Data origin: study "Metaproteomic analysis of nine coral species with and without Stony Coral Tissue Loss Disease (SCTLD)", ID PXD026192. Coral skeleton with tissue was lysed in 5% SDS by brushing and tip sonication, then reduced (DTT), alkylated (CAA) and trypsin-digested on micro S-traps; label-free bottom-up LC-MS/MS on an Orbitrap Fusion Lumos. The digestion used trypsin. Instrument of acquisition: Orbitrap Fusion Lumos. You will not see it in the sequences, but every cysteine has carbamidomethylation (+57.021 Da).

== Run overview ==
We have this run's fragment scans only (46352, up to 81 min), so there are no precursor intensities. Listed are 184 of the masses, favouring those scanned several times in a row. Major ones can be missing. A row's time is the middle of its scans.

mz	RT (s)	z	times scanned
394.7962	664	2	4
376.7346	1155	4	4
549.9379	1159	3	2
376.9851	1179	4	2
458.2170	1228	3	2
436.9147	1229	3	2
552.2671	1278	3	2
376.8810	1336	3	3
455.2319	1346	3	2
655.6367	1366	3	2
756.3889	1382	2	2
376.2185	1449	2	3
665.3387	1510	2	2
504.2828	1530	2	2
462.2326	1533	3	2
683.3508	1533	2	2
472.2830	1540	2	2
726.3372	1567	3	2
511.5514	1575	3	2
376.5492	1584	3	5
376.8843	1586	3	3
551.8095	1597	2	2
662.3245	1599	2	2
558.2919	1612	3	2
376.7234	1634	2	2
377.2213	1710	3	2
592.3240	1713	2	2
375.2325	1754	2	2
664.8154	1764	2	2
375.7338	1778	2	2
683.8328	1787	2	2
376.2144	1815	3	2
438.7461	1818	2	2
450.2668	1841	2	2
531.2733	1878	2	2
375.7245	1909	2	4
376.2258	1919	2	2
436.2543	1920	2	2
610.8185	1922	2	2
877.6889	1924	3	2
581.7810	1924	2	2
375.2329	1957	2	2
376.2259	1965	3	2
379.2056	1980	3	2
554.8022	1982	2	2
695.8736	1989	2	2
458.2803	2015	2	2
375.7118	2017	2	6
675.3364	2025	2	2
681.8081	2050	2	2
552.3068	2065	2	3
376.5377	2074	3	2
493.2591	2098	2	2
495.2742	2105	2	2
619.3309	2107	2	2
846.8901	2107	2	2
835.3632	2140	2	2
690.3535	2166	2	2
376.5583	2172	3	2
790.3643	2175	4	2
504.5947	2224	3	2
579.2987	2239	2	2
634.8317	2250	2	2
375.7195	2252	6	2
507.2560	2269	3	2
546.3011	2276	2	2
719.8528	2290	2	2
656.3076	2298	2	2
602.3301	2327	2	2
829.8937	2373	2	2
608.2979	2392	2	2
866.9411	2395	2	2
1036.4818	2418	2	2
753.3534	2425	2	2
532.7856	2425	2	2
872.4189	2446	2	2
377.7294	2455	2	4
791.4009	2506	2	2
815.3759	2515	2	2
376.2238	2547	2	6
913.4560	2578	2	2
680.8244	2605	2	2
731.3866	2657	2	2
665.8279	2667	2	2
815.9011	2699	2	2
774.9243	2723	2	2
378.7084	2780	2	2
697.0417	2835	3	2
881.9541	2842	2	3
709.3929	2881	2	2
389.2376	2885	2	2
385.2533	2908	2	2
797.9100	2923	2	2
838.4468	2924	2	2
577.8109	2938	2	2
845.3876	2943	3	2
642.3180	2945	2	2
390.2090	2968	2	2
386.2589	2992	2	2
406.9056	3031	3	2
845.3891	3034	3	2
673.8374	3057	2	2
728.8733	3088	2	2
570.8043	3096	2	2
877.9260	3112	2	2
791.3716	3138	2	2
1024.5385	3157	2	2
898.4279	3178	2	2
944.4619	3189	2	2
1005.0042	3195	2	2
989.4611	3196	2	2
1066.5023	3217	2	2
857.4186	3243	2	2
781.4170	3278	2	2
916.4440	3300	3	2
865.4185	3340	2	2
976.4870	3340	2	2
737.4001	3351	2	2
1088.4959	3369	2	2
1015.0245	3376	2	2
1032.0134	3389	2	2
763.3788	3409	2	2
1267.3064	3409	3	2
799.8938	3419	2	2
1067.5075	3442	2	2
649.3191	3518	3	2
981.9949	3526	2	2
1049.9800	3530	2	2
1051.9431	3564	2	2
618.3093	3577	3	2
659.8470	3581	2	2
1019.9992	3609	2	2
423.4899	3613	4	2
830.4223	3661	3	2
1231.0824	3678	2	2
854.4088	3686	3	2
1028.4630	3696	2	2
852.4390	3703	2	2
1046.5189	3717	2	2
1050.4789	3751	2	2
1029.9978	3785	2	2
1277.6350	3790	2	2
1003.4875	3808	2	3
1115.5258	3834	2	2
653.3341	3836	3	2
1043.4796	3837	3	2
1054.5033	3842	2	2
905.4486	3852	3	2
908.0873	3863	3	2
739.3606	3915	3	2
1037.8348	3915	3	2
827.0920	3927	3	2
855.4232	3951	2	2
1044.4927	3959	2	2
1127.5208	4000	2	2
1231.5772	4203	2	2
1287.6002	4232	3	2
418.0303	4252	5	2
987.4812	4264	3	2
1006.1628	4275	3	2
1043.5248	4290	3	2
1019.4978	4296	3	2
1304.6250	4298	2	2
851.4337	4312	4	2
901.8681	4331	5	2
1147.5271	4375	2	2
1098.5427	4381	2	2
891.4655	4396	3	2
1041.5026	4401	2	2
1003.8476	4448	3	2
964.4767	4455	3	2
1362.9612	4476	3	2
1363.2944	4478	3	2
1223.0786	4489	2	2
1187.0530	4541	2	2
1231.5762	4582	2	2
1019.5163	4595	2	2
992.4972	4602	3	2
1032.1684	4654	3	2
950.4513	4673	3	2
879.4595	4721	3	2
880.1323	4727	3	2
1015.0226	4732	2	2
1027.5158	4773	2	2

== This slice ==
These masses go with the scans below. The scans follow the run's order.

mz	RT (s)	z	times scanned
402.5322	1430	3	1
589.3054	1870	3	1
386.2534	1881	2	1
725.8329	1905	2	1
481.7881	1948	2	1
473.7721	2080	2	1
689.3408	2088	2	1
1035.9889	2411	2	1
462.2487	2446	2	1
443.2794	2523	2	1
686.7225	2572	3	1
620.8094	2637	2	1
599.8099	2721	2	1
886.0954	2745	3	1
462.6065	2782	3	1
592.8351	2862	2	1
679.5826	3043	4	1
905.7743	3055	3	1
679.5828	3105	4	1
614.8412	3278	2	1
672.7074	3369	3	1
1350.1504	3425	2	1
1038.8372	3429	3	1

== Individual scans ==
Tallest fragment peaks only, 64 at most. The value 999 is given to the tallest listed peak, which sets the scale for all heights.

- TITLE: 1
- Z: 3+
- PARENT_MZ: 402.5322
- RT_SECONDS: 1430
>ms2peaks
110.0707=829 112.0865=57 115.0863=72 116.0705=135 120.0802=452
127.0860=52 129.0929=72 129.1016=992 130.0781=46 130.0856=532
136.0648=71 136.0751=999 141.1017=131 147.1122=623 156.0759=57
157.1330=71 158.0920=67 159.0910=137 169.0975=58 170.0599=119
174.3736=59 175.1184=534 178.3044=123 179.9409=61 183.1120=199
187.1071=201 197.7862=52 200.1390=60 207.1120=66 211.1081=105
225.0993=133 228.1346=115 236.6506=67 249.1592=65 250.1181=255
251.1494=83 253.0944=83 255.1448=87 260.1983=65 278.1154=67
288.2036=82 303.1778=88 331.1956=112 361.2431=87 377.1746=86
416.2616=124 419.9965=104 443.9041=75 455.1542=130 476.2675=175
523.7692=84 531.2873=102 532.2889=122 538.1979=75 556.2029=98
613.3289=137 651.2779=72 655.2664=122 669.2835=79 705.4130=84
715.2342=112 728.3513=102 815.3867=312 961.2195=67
Sequences that fit:
1. LNYSDHDTIK (firm, 99%)
Assignments:
  147.11 y1
  260.20 y2
  361.24 y3
  476.27 y4
  613.33 y5
  728.35 y6
  815.39 y7
  228.13 b2
  129.10 y1-18
  130.09 y1-17
  211.11 b2-17
  200.14 a2
  110.07 Imm-H
  136.08 Imm-Y

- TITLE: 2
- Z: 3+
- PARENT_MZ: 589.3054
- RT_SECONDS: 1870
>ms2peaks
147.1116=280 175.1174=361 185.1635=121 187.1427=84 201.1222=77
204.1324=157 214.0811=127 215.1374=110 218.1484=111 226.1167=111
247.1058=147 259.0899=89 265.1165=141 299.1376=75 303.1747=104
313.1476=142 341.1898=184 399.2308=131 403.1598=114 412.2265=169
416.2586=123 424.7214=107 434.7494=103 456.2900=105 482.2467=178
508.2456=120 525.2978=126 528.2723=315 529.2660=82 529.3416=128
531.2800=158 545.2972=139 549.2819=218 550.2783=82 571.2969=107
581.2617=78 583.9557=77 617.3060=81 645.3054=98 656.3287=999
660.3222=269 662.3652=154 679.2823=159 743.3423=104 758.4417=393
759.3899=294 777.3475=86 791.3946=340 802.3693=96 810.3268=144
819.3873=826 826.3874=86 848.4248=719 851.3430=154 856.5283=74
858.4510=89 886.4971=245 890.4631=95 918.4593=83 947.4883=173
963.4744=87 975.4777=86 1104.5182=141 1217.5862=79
Sequences that fit:
1. QIGSSMKSVGEVM[Oxidation]AIGR (good, 90%)
Assignments:
  175.12 y1
  416.26 y4
  662.37 y6
  791.39 y7
  848.42 y8
  424.72 y8^2
  947.49 y9
  819.39 b8
  918.46 b9
  975.48 b10
  1104.52 b11
  399.23 y4-17
  802.37 b8-17
  890.46 a9

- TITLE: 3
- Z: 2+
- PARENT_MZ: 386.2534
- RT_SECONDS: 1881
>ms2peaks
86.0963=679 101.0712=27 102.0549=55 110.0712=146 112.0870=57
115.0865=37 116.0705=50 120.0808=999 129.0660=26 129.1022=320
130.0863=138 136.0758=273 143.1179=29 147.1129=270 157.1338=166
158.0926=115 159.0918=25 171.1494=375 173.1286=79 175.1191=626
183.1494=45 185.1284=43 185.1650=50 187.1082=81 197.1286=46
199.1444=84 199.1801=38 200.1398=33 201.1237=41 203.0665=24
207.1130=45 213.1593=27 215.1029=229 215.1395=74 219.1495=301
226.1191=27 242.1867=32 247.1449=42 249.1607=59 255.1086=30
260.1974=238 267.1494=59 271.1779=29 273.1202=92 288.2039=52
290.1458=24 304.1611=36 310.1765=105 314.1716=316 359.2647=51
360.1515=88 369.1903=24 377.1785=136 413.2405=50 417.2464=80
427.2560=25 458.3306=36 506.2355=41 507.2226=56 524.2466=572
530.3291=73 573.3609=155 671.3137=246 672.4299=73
Sequences that fit:
1. VVDVVLK (firm, 99%)
Assignments:
  147.11 y1
  260.20 y2
  359.26 y3
  458.33 y4
  573.36 y5
  672.43 y6
  199.14 b2
  314.17 b3
  413.24 b4
  129.10 y1-18
  130.09 y1-17
  242.19 y2-18
  171.15 a2
  427.26 int(DVVL)
  86.10 Imm-L/I

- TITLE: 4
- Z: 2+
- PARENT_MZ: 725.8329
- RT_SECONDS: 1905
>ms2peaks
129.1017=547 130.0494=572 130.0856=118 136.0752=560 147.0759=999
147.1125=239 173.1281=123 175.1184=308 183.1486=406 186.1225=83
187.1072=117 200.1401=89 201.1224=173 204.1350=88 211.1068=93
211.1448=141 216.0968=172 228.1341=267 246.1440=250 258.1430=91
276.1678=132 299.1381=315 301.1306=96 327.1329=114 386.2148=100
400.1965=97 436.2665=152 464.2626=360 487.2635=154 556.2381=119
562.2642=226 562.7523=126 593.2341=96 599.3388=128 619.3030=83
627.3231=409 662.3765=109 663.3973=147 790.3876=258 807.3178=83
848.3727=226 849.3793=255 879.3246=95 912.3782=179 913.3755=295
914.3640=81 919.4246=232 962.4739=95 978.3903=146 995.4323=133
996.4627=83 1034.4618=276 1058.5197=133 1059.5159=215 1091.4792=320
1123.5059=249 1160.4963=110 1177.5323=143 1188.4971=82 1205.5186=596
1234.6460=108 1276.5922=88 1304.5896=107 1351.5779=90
Sequences that fit:
1. VQVHYYEDGNVQ (firm, 99%)
Assignments:
  147.08 y1
  246.14 y2
  1351.58 y11
  228.13 b2
  464.26 b4
  627.32 b5
  790.39 b6
  919.42 b7
  1034.46 b8
  1091.48 b9
  1205.52 b10
  1304.59 b11
  130.05 y1-17
  807.32 y7-17
  211.11 b2-17
  1188.50 b10-17
  200.14 a2
  436.27 a4
  1177.53 a10
  1276.59 a11
  299.14 int(YY-28)
  301.13 int(HY)
  327.13 int(YY)
  400.20 int(VHY)
  593.23 int(HYYE)
  136.08 Imm-Y

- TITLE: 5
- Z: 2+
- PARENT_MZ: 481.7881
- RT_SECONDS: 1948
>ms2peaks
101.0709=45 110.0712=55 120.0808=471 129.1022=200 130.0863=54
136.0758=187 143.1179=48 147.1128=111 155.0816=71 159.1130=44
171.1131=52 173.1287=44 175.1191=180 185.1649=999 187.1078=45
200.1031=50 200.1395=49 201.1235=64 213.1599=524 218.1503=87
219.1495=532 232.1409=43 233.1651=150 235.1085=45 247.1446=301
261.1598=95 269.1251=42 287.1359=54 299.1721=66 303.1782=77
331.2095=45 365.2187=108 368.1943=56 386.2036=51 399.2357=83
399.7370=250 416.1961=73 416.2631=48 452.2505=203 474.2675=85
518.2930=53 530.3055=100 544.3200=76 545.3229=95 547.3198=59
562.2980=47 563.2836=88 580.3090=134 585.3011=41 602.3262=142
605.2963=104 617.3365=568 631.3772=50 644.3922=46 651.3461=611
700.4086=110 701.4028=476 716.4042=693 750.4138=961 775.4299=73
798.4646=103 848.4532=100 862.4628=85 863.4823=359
Sequences that fit:
1. VLVAQSFAK (firm, 99%)
Assignments:
  147.11 y1
  218.15 y2
  365.22 y3
  452.25 y4
  580.31 y5
  651.35 y6
  750.41 y7
  213.16 b2
  129.10 y1-18
  130.09 y1-17
  200.14 y2-18
  201.12 y2-17
  562.30 y5-18
  563.28 y5-17
  185.16 a2
  143.12 int(VA-28)
  171.11 int(VA)
  200.10 int(AQ)
  235.11 int(SF)
  269.13 int(AQS-18)
  287.14 int(AQS)
  299.17 int(VAQ)
  386.20 int(VAQS)
  101.07 Imm-Q
  120.08 Imm-F

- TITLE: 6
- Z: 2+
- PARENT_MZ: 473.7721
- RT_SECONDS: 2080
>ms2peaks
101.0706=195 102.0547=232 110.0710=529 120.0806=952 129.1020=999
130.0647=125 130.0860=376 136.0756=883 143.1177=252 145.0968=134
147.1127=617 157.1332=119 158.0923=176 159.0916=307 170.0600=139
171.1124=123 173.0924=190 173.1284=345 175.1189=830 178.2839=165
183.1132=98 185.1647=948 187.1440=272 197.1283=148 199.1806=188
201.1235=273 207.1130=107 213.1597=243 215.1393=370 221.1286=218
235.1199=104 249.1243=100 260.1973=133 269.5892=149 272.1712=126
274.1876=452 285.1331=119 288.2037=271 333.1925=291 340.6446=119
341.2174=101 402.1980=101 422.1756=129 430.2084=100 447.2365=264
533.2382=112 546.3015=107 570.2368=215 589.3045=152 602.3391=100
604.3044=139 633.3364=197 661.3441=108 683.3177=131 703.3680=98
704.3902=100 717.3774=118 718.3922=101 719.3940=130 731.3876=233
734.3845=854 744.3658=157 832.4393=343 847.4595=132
Sequences that fit:
1. VLTSVNWK (firm, 98%)
Assignments:
  147.11 y1
  333.19 y2
  447.24 y3
  546.30 y4
  633.34 y5
  734.38 y6
  847.46 y7
  213.16 b2
  129.10 y1-18
  130.09 y1-17
  430.21 y3-17
  185.16 a2
  402.20 int(TSVN)
  159.09 Imm-W

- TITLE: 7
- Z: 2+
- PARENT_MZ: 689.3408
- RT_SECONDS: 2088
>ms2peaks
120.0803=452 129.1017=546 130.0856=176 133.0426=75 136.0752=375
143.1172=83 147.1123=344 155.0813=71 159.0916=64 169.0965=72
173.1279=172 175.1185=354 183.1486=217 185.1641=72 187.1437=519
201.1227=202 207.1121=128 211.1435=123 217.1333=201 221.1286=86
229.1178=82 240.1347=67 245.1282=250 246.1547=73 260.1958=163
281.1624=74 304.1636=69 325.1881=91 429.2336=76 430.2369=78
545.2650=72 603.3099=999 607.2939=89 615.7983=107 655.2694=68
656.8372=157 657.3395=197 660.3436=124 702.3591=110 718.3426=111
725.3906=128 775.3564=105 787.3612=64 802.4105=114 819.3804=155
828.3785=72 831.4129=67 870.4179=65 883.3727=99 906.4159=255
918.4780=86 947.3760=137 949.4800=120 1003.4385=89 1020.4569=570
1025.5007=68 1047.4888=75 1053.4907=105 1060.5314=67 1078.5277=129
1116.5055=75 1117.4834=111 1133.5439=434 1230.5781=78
Sequences that fit:
1. FPLNSTDPTTER (good, 90%)
Assignments:
  175.12 y1
  304.16 y2
  603.31 y5
  718.34 y6
  819.38 y7
  906.42 y8
  1020.46 y9
  1133.54 y10
  1230.58 y11
  615.80 y11^2
  245.13 b2
  660.34 b6
  775.36 b7
  1003.44 y9-17
  1116.51 y10-17
  607.29 y11-17^2
  217.13 a2
  183.15 int(PL-28)
  211.14 int(PL)
  325.19 int(PLN)
  120.08 Imm-F

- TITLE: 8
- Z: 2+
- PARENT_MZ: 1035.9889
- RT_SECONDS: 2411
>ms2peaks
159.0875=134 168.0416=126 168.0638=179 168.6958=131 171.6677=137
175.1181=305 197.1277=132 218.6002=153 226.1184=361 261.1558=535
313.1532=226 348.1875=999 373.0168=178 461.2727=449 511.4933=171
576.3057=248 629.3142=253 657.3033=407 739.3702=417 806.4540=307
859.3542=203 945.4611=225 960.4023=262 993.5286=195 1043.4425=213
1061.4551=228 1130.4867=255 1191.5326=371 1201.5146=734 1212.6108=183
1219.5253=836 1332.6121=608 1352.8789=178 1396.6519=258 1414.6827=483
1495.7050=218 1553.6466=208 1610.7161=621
Sequences that fit:
1. GLYGEHSDTTSAIYDISNK (firm, 99%)
Assignments:
  261.16 y2
  348.19 y3
  461.27 y4
  576.31 y5
  739.37 y6
  1212.61 y11
  1414.68 y13
  657.30 b6
  859.35 b8
  960.40 b9
  1061.46 b10
  1219.53 b12
  1332.61 b13
  1610.72 b15
  1396.65 y13-18
  1043.44 b10-18
  1130.49 b11-18
  1201.51 b12-18
  1191.53 a12

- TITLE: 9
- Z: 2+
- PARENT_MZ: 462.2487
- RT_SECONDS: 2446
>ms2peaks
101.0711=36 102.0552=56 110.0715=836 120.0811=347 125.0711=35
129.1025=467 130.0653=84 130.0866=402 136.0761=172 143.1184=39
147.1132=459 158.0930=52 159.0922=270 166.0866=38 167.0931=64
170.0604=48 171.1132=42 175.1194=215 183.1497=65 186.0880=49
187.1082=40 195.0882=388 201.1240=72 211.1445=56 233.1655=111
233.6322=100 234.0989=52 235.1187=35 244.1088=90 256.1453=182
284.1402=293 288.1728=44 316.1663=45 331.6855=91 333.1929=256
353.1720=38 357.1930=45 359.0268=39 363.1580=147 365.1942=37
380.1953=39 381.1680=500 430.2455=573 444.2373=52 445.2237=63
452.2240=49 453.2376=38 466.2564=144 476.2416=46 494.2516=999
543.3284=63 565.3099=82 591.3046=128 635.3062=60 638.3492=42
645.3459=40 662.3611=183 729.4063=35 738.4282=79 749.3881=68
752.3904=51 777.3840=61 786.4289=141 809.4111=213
Sequences that fit:
1. GHWIPWK (good, 90%)
2. HGWIPWK (speculative, 10%)
Assignments, taking the likeliest candidate:
  147.11 y1
  333.19 y2
  430.25 y3
  543.33 y4
  729.41 y5
  195.09 b2
  381.17 b3
  494.25 b4
  591.30 b5
  777.38 b6
  129.10 y1-18
  130.09 y1-17
  316.17 y2-17
  363.16 b3-18
  476.24 b4-18
  167.09 a2
  353.17 a3
  466.26 a4
  749.39 a6
  183.15 int(IP-28)
  211.14 int(IP)
  256.15 int(PW-28)
  284.14 int(PW)
  110.07 Imm-H
  159.09 Imm-W

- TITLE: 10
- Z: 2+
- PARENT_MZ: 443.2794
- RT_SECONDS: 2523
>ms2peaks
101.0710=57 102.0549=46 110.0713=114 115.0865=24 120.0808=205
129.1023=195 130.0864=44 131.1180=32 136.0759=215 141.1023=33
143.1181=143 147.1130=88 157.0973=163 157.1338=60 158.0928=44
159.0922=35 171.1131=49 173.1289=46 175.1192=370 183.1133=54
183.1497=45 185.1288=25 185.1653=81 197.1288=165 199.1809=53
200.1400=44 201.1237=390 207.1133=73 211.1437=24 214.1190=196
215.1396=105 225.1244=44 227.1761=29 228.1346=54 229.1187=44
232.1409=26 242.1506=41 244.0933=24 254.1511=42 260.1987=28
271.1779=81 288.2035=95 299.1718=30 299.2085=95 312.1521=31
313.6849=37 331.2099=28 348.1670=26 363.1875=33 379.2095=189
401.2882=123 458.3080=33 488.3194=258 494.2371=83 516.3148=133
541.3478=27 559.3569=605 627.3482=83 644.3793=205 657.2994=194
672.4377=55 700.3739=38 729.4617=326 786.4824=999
Sequences that fit:
1. VGGLASLIR (tentative, 60%)
2. VGAVASLIR (tentative, 40%)
Assignments, taking the likeliest candidate:
  175.12 y1
  288.20 y2
  401.29 y3
  488.32 y4
  559.36 y5
  672.44 y6
  729.46 y7
  786.48 y8
  157.10 b2
  214.12 b3
  158.09 y1-17
  271.18 y2-17
  541.35 y5-18
  129.10 a2
  143.12 int(GL-28)
  157.13 int(LA-28)
  171.11 int(GL)
  173.13 int(SL-28)
  183.11 int(SL-18)
  185.13 int(LA)
  199.18 int(LI-28)
  201.12 int(SL)
  227.18 int(LI)
  228.13 int(GGL)
  242.15 int(GLA)
  299.17 int(GGLA)

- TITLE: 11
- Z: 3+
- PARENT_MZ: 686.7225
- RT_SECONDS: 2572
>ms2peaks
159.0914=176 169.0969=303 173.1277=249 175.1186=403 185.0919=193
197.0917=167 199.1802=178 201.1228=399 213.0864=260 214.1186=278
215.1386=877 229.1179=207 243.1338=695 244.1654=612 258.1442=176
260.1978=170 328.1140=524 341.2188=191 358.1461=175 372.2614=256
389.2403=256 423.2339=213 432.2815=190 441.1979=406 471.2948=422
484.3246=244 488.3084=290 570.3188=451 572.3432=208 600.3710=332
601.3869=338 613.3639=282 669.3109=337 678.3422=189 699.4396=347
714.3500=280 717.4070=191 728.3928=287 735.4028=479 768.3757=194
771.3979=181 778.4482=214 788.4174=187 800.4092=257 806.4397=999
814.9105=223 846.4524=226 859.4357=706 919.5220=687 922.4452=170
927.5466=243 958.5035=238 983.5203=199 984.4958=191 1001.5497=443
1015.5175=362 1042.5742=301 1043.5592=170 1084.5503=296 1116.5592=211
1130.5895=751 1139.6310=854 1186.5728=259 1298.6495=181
Sequences that fit:
1. KIGATTYALPDDLVEVKPK (firm, 99%)
Assignments:
  244.17 y2
  372.26 y3
  600.37 y5
  699.44 y6
  927.55 y8
  1042.57 y9
  1139.63 y10
  570.32 y10^2
  471.29 b5
  572.34 b6
  735.40 b7
  806.44 b8
  919.52 b9
  341.22 y6-18^2
  778.45 a8
  328.11 int(PDD)
  441.20 int(LPDD)
  669.31 int(PDDLVE)

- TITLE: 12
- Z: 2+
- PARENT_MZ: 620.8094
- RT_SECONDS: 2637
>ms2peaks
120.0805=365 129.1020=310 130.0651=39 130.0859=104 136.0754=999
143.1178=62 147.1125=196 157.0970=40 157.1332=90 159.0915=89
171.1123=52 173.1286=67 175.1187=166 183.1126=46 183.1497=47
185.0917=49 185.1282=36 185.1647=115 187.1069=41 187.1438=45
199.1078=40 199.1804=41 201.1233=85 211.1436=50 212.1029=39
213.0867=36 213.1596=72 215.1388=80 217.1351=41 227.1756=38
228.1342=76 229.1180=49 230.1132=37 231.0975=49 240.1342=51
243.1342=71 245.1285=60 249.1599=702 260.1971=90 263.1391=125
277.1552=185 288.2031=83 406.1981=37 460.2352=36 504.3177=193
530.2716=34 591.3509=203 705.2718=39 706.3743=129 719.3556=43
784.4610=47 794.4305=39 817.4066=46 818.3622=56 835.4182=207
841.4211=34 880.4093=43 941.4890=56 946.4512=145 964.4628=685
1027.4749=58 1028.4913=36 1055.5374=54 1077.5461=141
Sequences that fit:
1. YLEEDSPFLK (firm, 99%)
Assignments:
  147.11 y1
  260.20 y2
  504.32 y4
  591.35 y5
  706.37 y6
  835.42 y7
  964.46 y8
  1077.55 y9
  277.16 b2
  406.20 b3
  129.10 y1-18
  130.09 y1-17
  817.41 y7-18
  946.45 y8-18
  530.27 y9-18^2
  249.16 a2
  157.10 int(SP-28)
  185.09 int(SP)
  215.14 int(LE-28)
  217.14 int(PF-28)
  243.13 int(LE)
  245.13 int(PF)
  120.08 Imm-F
  136.08 Imm-Y

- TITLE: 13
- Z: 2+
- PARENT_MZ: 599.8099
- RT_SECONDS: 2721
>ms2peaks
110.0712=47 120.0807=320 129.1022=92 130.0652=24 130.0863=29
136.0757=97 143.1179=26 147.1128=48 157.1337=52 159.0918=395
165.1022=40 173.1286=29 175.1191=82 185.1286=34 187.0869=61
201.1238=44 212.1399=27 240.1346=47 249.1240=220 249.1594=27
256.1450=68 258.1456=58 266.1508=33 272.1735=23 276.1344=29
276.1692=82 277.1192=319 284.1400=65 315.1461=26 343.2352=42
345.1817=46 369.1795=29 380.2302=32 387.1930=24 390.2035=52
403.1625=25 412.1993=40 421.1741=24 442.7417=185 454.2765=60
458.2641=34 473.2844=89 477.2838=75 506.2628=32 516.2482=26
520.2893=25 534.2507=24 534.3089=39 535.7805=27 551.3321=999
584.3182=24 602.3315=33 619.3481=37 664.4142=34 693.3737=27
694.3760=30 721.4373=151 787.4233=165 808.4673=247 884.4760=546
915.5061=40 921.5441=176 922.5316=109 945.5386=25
Sequences that fit:
1. GAWPWQAQVR (firm, 99%)
Assignments:
  175.12 y1
  473.28 y4
  787.42 y6
  884.48 y7
  442.74 y7^2
  535.78 y8^2
  315.15 b3
  412.20 b4
  584.32 y5-17
  159.09 Imm-W

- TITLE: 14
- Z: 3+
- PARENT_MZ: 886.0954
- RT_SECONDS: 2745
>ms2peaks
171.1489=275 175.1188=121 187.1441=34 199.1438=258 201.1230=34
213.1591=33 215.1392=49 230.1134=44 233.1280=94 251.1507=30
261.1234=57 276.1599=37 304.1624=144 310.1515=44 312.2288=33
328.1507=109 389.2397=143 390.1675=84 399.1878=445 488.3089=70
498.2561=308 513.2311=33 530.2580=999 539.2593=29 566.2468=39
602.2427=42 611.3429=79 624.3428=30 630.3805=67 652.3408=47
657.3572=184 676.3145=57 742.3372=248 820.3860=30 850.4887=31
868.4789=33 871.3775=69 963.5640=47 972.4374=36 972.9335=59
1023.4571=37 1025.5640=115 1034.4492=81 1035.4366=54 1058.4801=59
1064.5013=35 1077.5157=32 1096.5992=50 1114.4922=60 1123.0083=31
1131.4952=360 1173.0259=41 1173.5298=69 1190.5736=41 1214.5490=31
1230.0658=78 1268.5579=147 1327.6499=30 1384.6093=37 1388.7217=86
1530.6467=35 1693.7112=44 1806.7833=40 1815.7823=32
Sequences that fit:
1. VVLTQATHLYFDHPYEPDPEER (firm, 99%)
Assignments:
  175.12 y1
  304.16 y2
  530.26 y4
  742.34 y6
  871.38 y7
  1034.45 y8
  1131.50 y9
  566.25 y9^2
  1268.56 y10
  1530.65 y12
  1693.71 y13
  1806.78 y14
  972.44 y15^2
  1058.48 y17^2
  1173.03 y19^2
  199.14 b2
  312.23 b3
  850.49 b8
  963.56 b9
  1388.72 b12
  513.23 y4-17
  171.15 a2
  187.14 int(LT-28)
  213.16 int(VL)
  215.14 int(LT)
  230.11 int(TQ)
  233.13 int(PY-28)
  251.15 int(HL)
  261.12 int(PY)
  310.15 int(ATH)
  390.17 int(PYE)
  602.24 int(PYEPD)
  972.93 y15^2 M+1
  1173.53 y19^2 M+1

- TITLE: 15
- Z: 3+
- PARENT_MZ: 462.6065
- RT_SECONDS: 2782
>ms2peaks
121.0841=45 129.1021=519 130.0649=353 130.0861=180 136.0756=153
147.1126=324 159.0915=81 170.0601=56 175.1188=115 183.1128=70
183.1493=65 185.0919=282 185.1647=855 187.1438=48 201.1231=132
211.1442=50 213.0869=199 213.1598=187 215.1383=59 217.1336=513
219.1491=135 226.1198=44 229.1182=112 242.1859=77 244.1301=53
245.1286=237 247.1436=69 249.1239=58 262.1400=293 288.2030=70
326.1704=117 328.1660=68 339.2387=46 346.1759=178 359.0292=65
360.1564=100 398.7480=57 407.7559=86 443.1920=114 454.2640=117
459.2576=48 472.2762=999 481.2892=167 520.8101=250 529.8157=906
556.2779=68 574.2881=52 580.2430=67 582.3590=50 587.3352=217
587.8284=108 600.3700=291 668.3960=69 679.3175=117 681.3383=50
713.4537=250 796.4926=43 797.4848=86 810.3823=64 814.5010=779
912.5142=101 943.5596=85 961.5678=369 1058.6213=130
Sequences that fit:
1. VLDPFTIKPLDK (firm, 99%)
Assignments:
  147.11 y1
  262.14 y2
  472.28 y4
  600.37 y5
  713.45 y6
  814.50 y7
  407.76 y7^2
  961.57 y8
  481.29 y8^2
  1058.62 y9
  529.82 y9^2
  587.34 y10^2
  213.16 b2
  129.10 y1-18
  130.09 y1-17
  244.13 y2-18
  454.26 y4-18
  582.36 y5-18
  796.49 y7-18
  797.48 y7-17
  398.75 y7-18^2
  943.56 y8-18
  520.81 y9-18^2
  185.16 a2
  183.15 int(PL-28)
  185.09 int(DP-28)
  187.14 int(TI-28)
  201.12 int(LD-28)
  211.14 int(PL)
  213.09 int(DP)
  215.14 int(TI)
  217.13 int(PF-28)
  229.12 int(LD)
  242.19 int(IK)
  245.13 int(PF)
  249.12 int(FT)
  326.17 int(LDP)
  328.17 int(PFT-18)
  339.24 int(IKP)
  346.18 int(PFT)
  360.16 int(DPF)
  459.26 int(PFTI)

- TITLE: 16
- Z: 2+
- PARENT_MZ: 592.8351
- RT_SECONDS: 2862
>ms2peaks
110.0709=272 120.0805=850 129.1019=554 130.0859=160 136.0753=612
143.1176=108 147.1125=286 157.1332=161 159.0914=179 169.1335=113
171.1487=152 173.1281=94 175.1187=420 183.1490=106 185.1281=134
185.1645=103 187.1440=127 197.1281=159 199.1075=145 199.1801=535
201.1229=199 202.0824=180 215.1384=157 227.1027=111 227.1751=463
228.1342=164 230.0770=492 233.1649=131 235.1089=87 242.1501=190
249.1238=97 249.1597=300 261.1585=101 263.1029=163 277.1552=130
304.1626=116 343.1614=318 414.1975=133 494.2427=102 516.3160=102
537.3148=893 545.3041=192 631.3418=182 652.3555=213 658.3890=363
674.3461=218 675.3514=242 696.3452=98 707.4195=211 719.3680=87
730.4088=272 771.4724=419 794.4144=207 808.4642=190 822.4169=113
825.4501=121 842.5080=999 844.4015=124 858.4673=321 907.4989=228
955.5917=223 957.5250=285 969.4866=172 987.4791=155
Sequences that fit:
1. NDIALLQLER (firm, 99%)
Assignments:
  175.12 y1
  304.16 y2
  545.30 y4
  658.39 y5
  771.47 y6
  842.51 y7
  955.59 y8
  230.08 b2
  343.16 b3
  414.20 b4
  202.08 a2

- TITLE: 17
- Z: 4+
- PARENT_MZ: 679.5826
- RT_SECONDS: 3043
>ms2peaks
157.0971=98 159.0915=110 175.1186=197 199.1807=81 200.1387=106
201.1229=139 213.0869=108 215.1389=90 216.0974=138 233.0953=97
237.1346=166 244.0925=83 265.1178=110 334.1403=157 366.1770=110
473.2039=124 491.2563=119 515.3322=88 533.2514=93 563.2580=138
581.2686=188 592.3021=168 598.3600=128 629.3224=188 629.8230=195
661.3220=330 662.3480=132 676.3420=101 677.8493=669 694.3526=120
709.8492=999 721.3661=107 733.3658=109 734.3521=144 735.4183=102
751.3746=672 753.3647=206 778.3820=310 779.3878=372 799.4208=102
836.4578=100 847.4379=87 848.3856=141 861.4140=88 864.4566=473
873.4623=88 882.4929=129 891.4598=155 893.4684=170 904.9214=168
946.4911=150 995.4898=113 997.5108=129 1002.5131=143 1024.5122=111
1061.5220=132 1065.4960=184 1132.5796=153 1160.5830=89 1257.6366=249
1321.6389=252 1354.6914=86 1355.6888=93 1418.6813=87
Sequences that fit:
1. LHENTIGVMTNSPPYDFHM[Oxidation]LNLR (firm, 98%)
Assignments:
  175.12 y1
  515.33 y4
  799.42 y6
  946.49 y7
  1061.52 y8
  1321.64 y10
  661.32 y10^2
  1418.68 y11
  709.85 y11^2
  753.36 y12^2
  779.39 y20^3
  864.46 b8
  995.49 b9
  882.49 y7-64
  1160.58 y9-64
  1257.64 y10-64
  629.32 y10-64^2
  1354.69 y11-64
  677.85 y11-64^2
  721.37 y12-64^2
  847.44 b8-17
  836.46 a8
  473.20 int(PPYD)
  629.82 y10-64^2 M+1
  1355.69 y11-64 M+1

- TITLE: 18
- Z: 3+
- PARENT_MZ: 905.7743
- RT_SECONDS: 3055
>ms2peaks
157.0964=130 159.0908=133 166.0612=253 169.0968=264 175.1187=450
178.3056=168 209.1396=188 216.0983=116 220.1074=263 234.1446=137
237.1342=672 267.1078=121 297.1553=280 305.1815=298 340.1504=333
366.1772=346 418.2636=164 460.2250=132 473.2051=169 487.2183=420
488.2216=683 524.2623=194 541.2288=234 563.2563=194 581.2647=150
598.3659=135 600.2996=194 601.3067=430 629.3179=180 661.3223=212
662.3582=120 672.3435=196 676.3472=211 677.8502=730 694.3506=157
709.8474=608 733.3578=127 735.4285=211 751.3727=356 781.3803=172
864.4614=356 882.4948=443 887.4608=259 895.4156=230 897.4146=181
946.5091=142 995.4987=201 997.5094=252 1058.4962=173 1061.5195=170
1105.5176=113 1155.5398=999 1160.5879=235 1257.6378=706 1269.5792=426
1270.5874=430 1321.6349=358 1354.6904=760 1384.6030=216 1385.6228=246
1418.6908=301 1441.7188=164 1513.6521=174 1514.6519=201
Same neutral mass as scan 17, in a different charge state and at about the same time. Shared peaks include that scan's b8, b9, y1, y8, y10, y10^2, y11 and y11^2.
Sequences that fit:
1. LHENTIGVMTNSPPYDFHM[Oxidation]LNLR (good, 90%)
Assignments:
  175.12 y1
  1061.52 y8
  1321.63 y10
  661.32 y10^2
  1418.69 y11
  709.85 y11^2
  864.46 b8
  995.50 b9
  598.37 y5-64
  735.43 y6-64
  882.49 y7-64
  1160.59 y9-64
  1257.64 y10-64
  629.32 y10-64^2
  1354.69 y11-64
  677.85 y11-64^2
  1441.72 y12-64

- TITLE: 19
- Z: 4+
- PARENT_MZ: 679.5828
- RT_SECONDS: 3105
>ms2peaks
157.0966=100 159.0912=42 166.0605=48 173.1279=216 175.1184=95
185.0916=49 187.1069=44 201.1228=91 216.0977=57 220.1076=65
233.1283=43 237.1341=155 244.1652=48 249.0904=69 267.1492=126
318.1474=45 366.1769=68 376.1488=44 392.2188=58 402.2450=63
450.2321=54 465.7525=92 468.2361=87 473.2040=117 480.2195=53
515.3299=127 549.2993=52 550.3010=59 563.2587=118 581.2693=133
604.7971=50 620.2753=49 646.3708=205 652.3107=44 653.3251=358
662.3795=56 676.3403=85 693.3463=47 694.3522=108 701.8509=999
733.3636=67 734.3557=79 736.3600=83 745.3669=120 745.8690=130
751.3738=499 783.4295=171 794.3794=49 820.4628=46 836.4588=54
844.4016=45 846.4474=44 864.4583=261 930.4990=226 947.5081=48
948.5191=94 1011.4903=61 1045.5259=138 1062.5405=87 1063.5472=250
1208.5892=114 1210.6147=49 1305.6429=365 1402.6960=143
The same precursor as scan 17. A modification may sit on another residue here, which would move the fragments between the two sites. Shared peaks include scan 17's b8, y1 and y4.
Sequences that fit:
1. LHENTIGVM[Oxidation]TNSPPYDFHMLNLR (firm, 99%)
Assignments:
  175.12 y1
  402.25 y3
  515.33 y4
  646.37 y5
  783.43 y6
  392.22 y6^2
  930.50 y7
  465.75 y7^2
  1045.53 y8
  1208.59 y9
  604.80 y9^2
  1305.64 y10
  653.33 y10^2
  1402.70 y11
  701.85 y11^2
  468.24 y11^3
  745.37 y12^2
  864.46 b8
  1011.49 b9
  736.36 y12-18^2
  844.40 y14-17^2
  846.45 b8-18
  836.46 a8
  157.10 int(GV)
  185.09 int(SP)
  216.10 int(NT)
  249.09 int(M[Oxidation]T)
  376.15 int(PYD)
  473.20 int(PPYD)
  620.28 int(PPYDF)
  745.87 y12^2 M+1
Apparently also in the isolation window: FFDGDLLVSTSR (2+), giving y4 450.23, y5 549.30, y6 662.38, y10 1062.54

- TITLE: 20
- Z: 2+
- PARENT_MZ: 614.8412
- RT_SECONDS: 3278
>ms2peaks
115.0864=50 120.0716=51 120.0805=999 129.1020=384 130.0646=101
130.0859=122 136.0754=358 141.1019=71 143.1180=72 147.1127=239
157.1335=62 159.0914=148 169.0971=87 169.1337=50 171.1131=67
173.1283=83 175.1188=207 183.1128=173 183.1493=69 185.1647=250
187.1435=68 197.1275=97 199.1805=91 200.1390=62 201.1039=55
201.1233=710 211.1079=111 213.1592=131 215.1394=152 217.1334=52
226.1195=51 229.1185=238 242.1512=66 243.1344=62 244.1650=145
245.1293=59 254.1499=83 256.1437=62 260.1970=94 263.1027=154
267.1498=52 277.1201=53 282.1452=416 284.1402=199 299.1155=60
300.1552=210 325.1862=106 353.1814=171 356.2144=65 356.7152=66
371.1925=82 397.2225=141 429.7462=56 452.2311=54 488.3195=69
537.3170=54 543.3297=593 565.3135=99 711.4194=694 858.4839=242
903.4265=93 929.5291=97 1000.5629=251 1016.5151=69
Sequences that fit:
1. EVAAFPAPWLK (firm, 99%)
Assignments:
  147.11 y1
  260.20 y2
  543.33 y4
  711.42 y6
  356.21 y6^2
  858.48 y7
  429.75 y7^2
  929.53 y8
  1000.56 y9
  229.12 b2
  300.16 b3
  371.19 b4
  129.10 y1-18
  130.09 y1-17
  211.11 b2-18
  282.15 b3-18
  353.18 b4-18
  201.12 a2
  141.10 int(PA-28)
  143.12 int(VA-28)
  169.10 int(PA)
  171.11 int(VA)
  217.13 int(FP-28)
  242.15 int(VAA)
  245.13 int(FP)
  256.14 int(PW-28)
  284.14 int(PW)
  397.22 int(PWL)
  452.23 int(PAPW)
  565.31 int(PAPWL)
  120.08 Imm-F
  159.09 Imm-W

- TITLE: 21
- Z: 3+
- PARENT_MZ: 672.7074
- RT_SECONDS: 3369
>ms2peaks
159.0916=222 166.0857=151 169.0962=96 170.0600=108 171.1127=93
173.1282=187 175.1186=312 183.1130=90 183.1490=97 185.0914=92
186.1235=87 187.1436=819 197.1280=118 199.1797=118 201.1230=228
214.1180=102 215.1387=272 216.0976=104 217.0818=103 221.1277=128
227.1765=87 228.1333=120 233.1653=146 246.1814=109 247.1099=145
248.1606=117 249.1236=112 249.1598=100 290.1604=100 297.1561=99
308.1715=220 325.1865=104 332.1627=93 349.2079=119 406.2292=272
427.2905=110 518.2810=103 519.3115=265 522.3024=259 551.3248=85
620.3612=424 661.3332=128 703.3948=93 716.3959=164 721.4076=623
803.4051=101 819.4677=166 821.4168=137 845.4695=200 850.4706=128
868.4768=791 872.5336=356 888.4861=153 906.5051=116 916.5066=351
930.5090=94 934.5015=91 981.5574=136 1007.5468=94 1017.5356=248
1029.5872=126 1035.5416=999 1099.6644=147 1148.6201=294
Sequences that fit: no confident match

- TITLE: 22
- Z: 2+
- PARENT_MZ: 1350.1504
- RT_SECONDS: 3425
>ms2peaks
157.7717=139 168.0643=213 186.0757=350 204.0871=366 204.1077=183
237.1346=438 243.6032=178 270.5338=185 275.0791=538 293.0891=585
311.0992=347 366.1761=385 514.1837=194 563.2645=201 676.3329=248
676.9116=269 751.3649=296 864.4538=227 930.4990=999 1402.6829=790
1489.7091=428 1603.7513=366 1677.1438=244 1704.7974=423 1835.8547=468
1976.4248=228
Compared with scan 19, the neutral mass is about 16.02 Da lighter. Recurring here: scan 19's b8, y7 and y11.
Sequences that fit:
1. LHENTIGVMTNSPPYDFHMLNLR (good, 90%)
Assignments:
  930.50 y7
  1402.68 y11
  1489.71 y12
  1603.75 y13
  1704.80 y14
  1835.85 y15
  864.45 b8

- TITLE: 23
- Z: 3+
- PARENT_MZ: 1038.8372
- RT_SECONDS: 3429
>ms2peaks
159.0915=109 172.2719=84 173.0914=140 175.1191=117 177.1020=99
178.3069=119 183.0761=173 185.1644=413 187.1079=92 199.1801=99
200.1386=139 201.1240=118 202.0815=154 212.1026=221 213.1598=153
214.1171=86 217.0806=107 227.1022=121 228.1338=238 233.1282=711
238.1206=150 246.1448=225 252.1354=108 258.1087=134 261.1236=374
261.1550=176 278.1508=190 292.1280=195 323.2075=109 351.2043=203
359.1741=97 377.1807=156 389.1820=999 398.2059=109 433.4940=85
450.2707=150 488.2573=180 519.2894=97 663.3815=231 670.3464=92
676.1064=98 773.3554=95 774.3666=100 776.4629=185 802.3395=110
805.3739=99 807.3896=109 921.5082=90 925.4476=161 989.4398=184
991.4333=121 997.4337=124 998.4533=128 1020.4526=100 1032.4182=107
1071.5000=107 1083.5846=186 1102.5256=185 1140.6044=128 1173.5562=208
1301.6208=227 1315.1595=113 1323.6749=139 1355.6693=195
Sequences that fit: unidentified

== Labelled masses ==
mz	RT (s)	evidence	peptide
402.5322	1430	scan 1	LNYSDHDTIK
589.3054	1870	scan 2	QIGSSMKSVGEVM[Oxidation]AIGR
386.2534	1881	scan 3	VVDVVLK
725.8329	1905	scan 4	VQVHYYEDGNVQ
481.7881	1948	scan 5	VLVAQSFAK
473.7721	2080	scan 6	VLTSVNWK
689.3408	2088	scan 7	FPLNSTDPTTER
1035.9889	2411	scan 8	GLYGEHSDTTSAIYDISNK
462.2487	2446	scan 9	GHWIPWK
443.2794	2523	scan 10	VGGLASLIR (uncertain)
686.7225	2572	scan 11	KIGATTYALPDDLVEVKPK
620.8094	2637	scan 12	YLEEDSPFLK
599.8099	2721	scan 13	GAWPWQAQVR
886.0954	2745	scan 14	VVLTQATHLYFDHPYEPDPEER
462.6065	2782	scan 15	VLDPFTIKPLDK
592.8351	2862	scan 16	NDIALLQLER
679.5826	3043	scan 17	LHENTIGVMTNSPPYDFHM[Oxidation]LNLR
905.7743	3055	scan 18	LHENTIGVMTNSPPYDFHM[Oxidation]LNLR
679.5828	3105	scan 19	LHENTIGVM[Oxidation]TNSPPYDFHMLNLR
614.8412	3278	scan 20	EVAAFPAPWLK
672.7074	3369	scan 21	unknown
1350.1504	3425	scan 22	LHENTIGVMTNSPPYDFHMLNLR
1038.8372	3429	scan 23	unknown